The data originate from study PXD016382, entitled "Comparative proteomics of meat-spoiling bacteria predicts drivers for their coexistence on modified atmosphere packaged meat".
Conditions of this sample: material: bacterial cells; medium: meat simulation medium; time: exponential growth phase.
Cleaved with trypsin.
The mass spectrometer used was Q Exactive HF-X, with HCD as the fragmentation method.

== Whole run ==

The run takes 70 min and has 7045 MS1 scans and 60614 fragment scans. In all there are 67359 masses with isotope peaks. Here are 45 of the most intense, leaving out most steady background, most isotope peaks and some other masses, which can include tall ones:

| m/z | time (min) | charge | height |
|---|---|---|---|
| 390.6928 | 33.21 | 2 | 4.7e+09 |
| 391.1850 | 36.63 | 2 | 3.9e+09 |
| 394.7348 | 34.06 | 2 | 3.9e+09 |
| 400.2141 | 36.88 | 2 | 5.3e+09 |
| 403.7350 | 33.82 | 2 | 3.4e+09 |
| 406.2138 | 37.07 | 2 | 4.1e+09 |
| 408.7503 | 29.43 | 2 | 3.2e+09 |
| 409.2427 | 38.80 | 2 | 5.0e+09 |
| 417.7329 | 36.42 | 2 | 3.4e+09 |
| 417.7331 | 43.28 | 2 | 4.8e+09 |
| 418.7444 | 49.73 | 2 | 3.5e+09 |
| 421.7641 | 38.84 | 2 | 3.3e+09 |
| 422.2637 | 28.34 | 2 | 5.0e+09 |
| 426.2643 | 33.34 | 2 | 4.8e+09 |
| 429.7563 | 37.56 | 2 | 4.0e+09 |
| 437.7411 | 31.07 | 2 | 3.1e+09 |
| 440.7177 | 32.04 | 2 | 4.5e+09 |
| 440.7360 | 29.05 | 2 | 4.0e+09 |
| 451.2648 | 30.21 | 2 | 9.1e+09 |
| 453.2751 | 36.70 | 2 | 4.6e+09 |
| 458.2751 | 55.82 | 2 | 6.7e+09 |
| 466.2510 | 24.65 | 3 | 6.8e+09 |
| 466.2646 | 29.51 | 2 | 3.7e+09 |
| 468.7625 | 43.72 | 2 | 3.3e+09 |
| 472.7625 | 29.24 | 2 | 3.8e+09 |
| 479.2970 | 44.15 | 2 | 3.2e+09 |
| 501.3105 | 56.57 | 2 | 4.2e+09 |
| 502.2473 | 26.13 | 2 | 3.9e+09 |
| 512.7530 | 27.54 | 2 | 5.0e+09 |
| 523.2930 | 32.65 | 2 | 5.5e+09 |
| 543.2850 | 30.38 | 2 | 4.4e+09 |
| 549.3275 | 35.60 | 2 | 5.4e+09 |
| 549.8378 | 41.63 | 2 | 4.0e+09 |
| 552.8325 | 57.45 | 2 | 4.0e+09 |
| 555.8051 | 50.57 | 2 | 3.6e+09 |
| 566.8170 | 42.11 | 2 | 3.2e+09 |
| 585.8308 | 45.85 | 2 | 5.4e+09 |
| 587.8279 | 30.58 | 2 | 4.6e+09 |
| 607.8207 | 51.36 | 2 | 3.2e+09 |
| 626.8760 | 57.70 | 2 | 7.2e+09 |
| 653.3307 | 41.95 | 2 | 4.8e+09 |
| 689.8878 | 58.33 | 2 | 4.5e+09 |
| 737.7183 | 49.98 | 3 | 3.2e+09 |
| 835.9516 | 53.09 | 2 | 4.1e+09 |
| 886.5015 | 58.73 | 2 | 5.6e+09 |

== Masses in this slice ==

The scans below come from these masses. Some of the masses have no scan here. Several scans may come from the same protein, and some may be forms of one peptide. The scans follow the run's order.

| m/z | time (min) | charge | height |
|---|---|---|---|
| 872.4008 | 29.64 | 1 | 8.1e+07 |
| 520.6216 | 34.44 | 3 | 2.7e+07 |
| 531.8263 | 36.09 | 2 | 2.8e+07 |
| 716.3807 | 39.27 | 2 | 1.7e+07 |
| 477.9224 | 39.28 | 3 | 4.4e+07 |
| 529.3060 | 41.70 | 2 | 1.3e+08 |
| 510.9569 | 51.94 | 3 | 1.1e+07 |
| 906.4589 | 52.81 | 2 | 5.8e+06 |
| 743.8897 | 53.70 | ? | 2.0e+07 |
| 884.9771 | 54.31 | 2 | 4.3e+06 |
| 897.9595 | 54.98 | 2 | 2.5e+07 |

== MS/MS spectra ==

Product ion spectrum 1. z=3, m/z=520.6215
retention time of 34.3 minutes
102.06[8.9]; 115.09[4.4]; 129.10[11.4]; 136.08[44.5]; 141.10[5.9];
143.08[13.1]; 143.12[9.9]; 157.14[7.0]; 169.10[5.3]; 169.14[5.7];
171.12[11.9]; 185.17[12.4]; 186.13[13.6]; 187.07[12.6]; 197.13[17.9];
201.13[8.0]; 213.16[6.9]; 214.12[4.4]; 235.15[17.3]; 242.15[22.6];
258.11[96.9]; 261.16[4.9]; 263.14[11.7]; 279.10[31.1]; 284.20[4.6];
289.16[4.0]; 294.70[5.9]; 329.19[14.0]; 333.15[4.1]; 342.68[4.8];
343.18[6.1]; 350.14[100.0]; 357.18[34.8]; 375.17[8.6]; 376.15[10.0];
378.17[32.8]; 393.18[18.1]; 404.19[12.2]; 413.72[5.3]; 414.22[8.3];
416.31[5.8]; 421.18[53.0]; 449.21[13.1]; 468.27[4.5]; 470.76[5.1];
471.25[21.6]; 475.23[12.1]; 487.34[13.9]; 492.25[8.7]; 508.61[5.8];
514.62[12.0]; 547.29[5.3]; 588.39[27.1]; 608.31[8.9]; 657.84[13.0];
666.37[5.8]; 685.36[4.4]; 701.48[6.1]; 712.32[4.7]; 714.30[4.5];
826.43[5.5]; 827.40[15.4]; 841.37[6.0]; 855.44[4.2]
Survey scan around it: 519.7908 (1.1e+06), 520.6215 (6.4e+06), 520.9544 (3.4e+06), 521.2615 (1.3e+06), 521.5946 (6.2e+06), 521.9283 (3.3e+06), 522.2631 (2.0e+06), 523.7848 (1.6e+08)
Marked peaks:
416.31  y(3)
487.34  y(4)
588.39  y(5)
294.70  y(5)^2
701.48  y(6)
666.37  y(11)^2
129.10  y(1)-H2O
712.32  b(6)-H2O
841.37  b(7)-H2O
102.06  a(1)
201.13  a(2)
514.62  precursor-H2O^3
Possible identities:
#1 EVKDEEELTALRK - fairly high

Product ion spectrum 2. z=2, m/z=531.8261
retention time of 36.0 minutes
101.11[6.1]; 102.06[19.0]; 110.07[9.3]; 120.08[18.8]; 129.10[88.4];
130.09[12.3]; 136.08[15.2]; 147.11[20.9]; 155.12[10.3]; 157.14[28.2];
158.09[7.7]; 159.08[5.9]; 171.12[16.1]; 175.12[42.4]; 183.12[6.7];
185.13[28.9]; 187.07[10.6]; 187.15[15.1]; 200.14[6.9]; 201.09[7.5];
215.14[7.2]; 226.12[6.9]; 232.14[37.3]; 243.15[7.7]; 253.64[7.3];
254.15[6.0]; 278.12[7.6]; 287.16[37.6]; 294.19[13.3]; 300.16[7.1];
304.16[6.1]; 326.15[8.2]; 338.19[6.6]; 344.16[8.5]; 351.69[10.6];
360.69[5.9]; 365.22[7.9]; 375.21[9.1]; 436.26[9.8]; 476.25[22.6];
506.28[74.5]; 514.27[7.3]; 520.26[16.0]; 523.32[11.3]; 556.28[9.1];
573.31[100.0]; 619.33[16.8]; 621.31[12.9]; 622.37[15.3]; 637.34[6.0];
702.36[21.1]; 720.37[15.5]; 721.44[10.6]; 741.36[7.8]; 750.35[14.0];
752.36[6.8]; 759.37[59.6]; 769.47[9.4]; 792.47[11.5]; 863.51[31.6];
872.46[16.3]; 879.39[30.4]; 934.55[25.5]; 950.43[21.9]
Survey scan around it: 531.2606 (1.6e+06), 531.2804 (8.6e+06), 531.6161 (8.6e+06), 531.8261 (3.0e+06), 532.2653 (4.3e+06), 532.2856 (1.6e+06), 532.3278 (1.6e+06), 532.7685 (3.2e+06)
Marked peaks:
147.11  y(1)
294.19  y(2)
365.22  y(3)
436.26  y(4)
622.37  y(6)
721.44  y(7)
792.47  y(8)
863.51  y(9)
934.55  y(10)
200.14  b(2)
769.47  b(9)
129.10  y(1)-H2O
130.09  y(1)-NH3
183.12  b(2)-NH3
254.15  b(3)-NH3
101.11  a(1)
523.32  precursor-NH3^2
120.08  immonium F
Possible identities:
#1 KAAAVSVAAFK - high
Looks chimeric with: NKYNVTIGEPTAER (3+, m/z 531.28): y(1) 175.12, b(2) 243.15, y(2) 304.16, y(3) 375.21, y(4) 476.25, b(4) 520.26, y(5) 573.31, b(5) 619.33, b(6) 720.37, y(7) 759.37, y(8) 872.46

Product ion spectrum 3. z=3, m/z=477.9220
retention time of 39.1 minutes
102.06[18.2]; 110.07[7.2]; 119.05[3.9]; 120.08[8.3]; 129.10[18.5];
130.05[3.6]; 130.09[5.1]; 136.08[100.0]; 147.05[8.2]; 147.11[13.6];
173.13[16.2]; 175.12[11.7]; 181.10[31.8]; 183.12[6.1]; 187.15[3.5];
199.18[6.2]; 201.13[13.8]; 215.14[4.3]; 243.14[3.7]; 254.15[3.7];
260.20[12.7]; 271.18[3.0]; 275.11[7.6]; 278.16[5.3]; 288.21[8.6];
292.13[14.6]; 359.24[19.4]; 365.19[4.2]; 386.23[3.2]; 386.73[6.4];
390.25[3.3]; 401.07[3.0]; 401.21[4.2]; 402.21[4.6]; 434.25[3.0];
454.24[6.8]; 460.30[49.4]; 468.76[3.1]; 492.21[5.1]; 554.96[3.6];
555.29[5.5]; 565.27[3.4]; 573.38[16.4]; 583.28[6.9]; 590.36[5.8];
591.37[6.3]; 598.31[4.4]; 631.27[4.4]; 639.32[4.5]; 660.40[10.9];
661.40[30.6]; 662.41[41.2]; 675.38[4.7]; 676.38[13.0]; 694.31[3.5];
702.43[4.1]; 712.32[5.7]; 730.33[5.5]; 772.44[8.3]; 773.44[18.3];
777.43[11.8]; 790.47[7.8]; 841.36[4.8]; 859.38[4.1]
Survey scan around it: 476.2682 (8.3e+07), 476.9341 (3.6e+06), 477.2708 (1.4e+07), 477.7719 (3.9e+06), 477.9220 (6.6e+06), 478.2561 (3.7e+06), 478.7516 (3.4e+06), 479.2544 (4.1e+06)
Compared with scan 1, the neutral mass is about 128.10 Da lighter. Moved by the same mass: scan 1's y(3) to 288.21 (y(2) here), y(4) to 359.24 (y(3) here), y(5) to 460.30 (y(4) here), y(6) to 573.38 (y(5) here).
Marked peaks:
175.12  y(1)
288.21  y(2)
359.24  y(3)
460.30  y(4)
573.38  y(5)
702.43  y(6)
859.38  b(7)
271.18  y(2)-NH3
454.24  b(4)-H2O
583.28  b(5)-H2O
712.32  b(6)-H2O
841.36  b(7)-H2O
102.06  a(1)
201.13  a(2)
Possible identities:
#1 EVKDEEELTALR - high

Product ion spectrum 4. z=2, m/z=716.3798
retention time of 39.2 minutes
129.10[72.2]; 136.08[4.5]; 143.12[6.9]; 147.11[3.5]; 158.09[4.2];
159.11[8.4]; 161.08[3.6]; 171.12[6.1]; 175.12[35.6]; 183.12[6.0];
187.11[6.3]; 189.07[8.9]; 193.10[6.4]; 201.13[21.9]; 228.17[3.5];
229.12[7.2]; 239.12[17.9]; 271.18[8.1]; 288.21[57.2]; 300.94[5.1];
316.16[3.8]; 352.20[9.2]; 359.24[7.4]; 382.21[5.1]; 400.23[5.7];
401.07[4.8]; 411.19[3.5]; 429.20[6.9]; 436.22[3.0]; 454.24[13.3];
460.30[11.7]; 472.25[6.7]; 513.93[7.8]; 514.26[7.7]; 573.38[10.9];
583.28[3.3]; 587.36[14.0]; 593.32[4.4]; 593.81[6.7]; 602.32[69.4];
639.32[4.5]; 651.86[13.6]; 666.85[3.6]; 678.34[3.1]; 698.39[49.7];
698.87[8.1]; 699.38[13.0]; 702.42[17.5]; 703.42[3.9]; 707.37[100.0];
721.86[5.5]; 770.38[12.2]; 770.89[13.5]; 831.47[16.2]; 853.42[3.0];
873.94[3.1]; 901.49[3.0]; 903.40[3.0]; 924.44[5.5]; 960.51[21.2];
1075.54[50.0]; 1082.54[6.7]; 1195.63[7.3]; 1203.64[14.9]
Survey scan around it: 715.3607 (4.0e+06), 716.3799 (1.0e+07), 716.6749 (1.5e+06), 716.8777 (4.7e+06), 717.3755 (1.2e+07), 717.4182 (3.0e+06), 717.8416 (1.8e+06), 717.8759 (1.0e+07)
The same neutral mass as scan 3, in a different charge state and at about the same time. Recurring here: scan 3's y(1), y(2), y(3), y(4), y(5) and y(6).
Marked peaks:
175.12  y(1)
288.21  y(2)
359.24  y(3)
460.30  y(4)
573.38  y(5)
702.42  y(6)
831.47  y(7)
960.51  y(8)
1075.54  y(9)
1203.64  y(10)
602.32  y(10)^2
651.86  y(11)^2
229.12  b(2)
472.25  b(4)
158.09  y(1)-NH3
271.18  y(2)-NH3
593.32  y(10)-H2O^2
593.81  y(10)-NH3^2
454.24  b(4)-H2O
583.28  b(5)-H2O
201.13  a(2)
707.37  precursor-H2O^2
228.17  internal VK
Possible identities:
#1 EVKDEEELTALR - high

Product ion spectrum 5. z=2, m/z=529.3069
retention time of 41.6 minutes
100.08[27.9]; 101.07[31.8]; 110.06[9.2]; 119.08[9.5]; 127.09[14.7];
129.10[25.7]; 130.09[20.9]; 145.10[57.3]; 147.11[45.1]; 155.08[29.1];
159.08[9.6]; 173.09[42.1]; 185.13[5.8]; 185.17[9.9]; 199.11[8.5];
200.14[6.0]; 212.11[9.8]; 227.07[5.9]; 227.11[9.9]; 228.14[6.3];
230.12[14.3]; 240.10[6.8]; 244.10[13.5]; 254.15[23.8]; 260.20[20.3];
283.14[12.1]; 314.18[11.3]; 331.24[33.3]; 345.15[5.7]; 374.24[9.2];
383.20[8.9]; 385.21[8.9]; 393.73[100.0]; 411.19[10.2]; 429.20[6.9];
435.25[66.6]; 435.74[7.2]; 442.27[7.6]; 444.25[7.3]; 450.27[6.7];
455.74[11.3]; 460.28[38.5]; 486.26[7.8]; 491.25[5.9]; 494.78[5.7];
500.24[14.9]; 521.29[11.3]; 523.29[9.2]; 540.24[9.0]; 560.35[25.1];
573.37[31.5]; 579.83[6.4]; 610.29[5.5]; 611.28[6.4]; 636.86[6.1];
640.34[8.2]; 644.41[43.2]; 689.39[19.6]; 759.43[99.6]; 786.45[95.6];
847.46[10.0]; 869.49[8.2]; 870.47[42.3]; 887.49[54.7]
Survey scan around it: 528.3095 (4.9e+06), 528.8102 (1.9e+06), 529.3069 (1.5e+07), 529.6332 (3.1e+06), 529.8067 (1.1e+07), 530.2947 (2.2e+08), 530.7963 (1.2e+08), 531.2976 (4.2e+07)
Marked peaks:
147.11  y(1)
260.20  y(2)
374.24  y(3)
560.35  y(5)
689.39  y(6)
786.45  y(7)
393.73  y(7)^2
450.27  y(8)^2
159.08  b(2)
129.10  y(1)-H2O
130.09  y(1)-NH3
385.21  y(7)-NH3^2
254.15  b(3)-H2O
640.34  internal PESVNL
Possible identities:
#1 ASLPESVNLK - high
Looks chimeric with: ATQDALEALK (2+, m/z 530.30): b(2) 173.09, y(3) 331.24, y(4) 460.28, y(5) 573.37, y(6) 644.41, y(7) 759.43, y(8) 887.49

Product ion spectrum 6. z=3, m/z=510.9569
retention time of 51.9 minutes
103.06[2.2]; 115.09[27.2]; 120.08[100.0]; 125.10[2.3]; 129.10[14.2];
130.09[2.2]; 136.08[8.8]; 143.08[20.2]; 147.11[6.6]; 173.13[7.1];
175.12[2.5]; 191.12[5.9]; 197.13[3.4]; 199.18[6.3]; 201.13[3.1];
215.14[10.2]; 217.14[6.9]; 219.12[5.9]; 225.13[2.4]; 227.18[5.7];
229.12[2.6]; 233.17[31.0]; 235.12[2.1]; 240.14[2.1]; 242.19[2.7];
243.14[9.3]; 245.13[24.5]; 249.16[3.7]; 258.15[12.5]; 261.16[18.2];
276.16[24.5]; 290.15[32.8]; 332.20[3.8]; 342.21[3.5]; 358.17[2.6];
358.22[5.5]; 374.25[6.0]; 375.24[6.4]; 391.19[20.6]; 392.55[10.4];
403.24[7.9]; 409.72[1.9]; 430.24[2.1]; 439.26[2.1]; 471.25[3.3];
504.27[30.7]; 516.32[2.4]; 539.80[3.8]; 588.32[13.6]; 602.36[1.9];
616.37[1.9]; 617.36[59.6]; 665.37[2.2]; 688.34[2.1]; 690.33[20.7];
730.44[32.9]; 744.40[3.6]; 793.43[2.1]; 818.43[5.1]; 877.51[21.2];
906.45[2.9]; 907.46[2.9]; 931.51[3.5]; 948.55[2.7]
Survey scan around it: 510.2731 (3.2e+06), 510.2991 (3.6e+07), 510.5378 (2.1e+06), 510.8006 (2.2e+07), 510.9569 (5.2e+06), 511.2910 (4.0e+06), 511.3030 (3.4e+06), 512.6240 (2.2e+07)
Marked peaks:
175.12  y(1)
690.33  y(6)
818.43  y(7)
409.72  y(7)^2
931.51  y(8)
539.80  y(9)^2
588.32  y(10)^2
392.55  y(10)^3
243.14  b(2)
225.13  b(2)-H2O
215.14  a(2)
358.22  internal IPF
120.08  immonium F
Possible identities:
#1 ELIPFIKPGMTER - high
Looks chimeric with: AAFLIIDEK (2+, m/z 510.30): b(2) 143.08, y(1) 147.11, y(2) 276.16, b(3) 290.15, y(3) 391.19, b(4) 403.24, y(4) 504.27, b(5) 516.32, y(5) 617.36, y(6) 730.44, y(7) 877.51, y(8) 948.55

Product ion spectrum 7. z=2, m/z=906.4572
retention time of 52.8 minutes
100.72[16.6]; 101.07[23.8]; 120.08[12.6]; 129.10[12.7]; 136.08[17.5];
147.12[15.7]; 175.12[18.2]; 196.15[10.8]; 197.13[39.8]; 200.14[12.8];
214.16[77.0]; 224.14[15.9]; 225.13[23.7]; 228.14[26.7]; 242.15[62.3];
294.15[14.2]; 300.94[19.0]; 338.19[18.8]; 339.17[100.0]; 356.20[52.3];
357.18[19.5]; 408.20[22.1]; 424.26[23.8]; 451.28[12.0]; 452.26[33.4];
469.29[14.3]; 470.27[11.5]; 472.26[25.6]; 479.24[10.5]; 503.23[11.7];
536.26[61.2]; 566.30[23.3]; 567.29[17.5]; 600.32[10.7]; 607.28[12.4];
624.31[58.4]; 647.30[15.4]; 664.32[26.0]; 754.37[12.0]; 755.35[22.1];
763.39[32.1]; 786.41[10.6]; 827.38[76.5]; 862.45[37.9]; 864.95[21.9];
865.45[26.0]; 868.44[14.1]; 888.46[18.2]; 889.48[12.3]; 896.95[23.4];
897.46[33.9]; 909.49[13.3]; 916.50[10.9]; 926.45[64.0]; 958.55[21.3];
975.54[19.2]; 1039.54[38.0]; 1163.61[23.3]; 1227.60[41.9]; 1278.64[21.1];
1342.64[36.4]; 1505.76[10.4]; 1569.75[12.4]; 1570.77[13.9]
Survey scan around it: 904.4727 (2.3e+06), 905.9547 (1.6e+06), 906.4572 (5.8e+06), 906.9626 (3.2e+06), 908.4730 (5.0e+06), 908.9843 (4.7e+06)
Marked peaks:
147.12  y(1)
294.15  y(2)
408.20  y(3)
479.24  y(4)
536.26  y(5)
664.32  y(6)
827.38  y(7)
926.45  y(8)
1039.54  y(9)
1227.60  y(11)
1342.64  y(12)
1569.75  y(14)
242.15  b(2)
356.20  b(3)
469.29  b(4)
129.10  y(1)-H2O
472.26  y(5)-CH4SO
600.32  y(6)-CH4SO
763.39  y(7)-CH4SO
862.45  y(8)-CH4SO
975.54  y(9)-CH4SO
1163.61  y(11)-CH4SO
1278.64  y(12)-CH4SO
1505.76  y(14)-CH4SO
224.14  b(2)-H2O
225.13  b(2)-NH3
338.19  b(3)-H2O
339.17  b(3)-NH3
452.26  b(4)-NH3
566.30  b(5)-H2O
567.29  b(5)-NH3
624.31  b(6)-NH3
754.37  b(7)-H2O
755.35  b(7)-NH3
868.44  b(8)-NH3
101.07  a(1)
214.16  a(2)
896.95  precursor-H2O^2
200.14  internal LN-CO
228.14  internal LN
136.08  immonium Y
897.46  precursor-H2O^2 iso1
Possible identities:
#1 QLNLDGMIVYQGANM[Oxidation]K at M+1 - high

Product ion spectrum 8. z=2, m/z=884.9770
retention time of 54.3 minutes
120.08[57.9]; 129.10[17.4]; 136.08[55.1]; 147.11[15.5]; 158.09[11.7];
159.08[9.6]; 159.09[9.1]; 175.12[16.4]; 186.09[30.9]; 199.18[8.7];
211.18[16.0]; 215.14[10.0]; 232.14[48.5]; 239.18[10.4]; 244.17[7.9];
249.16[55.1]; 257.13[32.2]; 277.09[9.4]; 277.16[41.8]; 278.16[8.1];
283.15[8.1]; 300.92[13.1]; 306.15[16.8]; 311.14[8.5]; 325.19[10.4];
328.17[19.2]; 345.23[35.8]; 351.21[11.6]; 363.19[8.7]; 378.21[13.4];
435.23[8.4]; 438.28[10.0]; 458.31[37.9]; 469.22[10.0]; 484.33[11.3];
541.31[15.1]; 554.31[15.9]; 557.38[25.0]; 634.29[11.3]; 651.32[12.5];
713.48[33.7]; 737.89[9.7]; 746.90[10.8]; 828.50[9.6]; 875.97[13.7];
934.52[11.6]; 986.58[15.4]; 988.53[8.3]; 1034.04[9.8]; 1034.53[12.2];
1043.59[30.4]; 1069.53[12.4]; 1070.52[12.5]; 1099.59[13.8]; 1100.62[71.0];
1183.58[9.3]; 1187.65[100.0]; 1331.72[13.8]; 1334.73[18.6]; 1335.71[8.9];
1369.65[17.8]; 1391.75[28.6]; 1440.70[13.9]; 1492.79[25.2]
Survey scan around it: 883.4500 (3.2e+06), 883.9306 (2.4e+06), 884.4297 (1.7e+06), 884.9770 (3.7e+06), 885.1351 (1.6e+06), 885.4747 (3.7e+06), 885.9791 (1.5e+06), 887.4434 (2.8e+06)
Marked peaks:
175.12  y(1)
232.14  y(2)
345.23  y(3)
458.31  y(4)
557.38  y(5)
713.48  y(7)
828.50  y(8)
986.58  y(10)
1043.59  y(11)
1100.62  y(12)
1187.65  y(13)
1334.73  y(14)
1391.75  y(15)
1492.79  y(16)
746.90  y(16)^2
277.16  b(2)
378.21  b(3)
435.23  b(4)
158.09  y(1)-NH3
737.89  y(16)-H2O^2
651.32  b(6)-H2O
249.16  a(2)
875.97  precursor-H2O^2
159.08  internal TG
215.14  internal LT
306.15  internal TGF
120.08  immonium F
136.08  immonium Y
Possible identities:
#1 YLTGFSGGTGDGVVIIGR - high

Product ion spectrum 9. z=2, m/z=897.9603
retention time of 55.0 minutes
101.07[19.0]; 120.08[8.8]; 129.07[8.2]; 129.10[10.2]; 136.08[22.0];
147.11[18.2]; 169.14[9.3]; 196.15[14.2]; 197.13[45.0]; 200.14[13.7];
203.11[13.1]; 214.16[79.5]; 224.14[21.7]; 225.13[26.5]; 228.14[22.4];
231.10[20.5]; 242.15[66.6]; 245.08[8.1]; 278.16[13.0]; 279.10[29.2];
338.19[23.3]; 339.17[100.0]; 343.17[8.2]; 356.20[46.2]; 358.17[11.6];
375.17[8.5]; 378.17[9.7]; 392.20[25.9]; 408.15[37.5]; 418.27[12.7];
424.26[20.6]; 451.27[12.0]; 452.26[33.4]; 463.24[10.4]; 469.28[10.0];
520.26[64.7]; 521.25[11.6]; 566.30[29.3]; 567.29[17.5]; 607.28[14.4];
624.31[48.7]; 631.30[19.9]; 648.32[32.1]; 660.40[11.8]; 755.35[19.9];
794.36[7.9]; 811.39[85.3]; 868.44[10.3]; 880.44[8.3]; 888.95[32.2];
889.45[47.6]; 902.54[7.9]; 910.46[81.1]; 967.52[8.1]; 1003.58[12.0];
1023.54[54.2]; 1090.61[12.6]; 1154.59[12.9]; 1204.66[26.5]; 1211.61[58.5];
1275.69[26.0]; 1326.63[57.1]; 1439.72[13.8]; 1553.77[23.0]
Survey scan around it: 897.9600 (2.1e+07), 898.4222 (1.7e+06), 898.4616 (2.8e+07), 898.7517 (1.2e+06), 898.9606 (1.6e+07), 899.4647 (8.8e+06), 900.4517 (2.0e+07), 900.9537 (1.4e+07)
Marked peaks:
147.11  y(1)
278.16  y(2)
392.20  y(3)
463.24  y(4)
520.26  y(5)
648.32  y(6)
811.39  y(7)
910.46  y(8)
1023.54  y(9)
1154.59  y(10)
1211.61  y(11)
1326.63  y(12)
1439.72  y(13)
1553.77  y(14)
242.15  b(2)
356.20  b(3)
469.28  b(4)
129.10  y(1)-H2O
375.17  y(3)-NH3
631.30  y(6)-NH3
794.36  y(7)-NH3
224.14  b(2)-H2O
225.13  b(2)-NH3
338.19  b(3)-H2O
339.17  b(3)-NH3
451.27  b(4)-H2O
452.26  b(4)-NH3
566.30  b(5)-H2O
624.31  b(6)-NH3
755.35  b(7)-NH3
101.07  a(1)
214.16  a(2)
888.95  precursor-H2O^2
129.07  internal GA
200.14  internal LN-CO
228.14  internal LN
343.17  internal NLD
136.08  immonium Y
889.45  precursor-H2O^2 iso1
Possible identities:
#1 QLNLDGMIVYQGANMK - high

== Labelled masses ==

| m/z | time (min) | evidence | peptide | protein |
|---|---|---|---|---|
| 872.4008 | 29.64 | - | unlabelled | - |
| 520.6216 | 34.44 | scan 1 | EVKDEEELTALRK | Aminopeptidase YpdF (MP-, MA-, MS-, AP-, NP-specific) (A0ABM9V026) |
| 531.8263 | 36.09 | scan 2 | KAAAVSVAAFK | Aminopeptidase YpdF (MP-, MA-, MS-, AP-, NP-specific) (A0ABM9V026) |
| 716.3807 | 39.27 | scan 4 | EVKDEEELTALR | Aminopeptidase YpdF (MP-, MA-, MS-, AP-, NP-specific) (A0ABM9V026) |
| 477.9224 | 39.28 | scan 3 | EVKDEEELTALR | Aminopeptidase YpdF (MP-, MA-, MS-, AP-, NP-specific) (A0ABM9V026) |
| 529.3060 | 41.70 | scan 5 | ASLPESVNLK | Aminopeptidase YpdF (MP-, MA-, MS-, AP-, NP-specific) (A0ABM9V026) |
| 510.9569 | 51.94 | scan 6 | ELIPFIKPGMTER | Aminopeptidase YpdF (MP-, MA-, MS-, AP-, NP-specific) (A0ABM9V026) |
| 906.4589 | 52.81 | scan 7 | QLNLDGMIVYQGANM[Oxidation]K at M+1 | Aminopeptidase YpdF (MP-, MA-, MS-, AP-, NP-specific) (A0ABM9V026) |
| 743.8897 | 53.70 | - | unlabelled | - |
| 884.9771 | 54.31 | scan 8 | YLTGFSGGTGDGVVIIGR | Aminopeptidase YpdF (MP-, MA-, MS-, AP-, NP-specific) (A0ABM9V026) |
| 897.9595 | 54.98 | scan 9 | QLNLDGMIVYQGANMK | Aminopeptidase YpdF (MP-, MA-, MS-, AP-, NP-specific) (A0ABM9V026) |

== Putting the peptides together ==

- Scans 1, 2, 3, 4, 5, 6, 7, 8 and 9: 7 peptides of Aminopeptidase YpdF (MP-, MA-, MS-, AP-, NP-specific) (C122C_1269, A0ABM9V026). These scans cover residues 18-51, 68-77 and 134-169 of its 364 residues.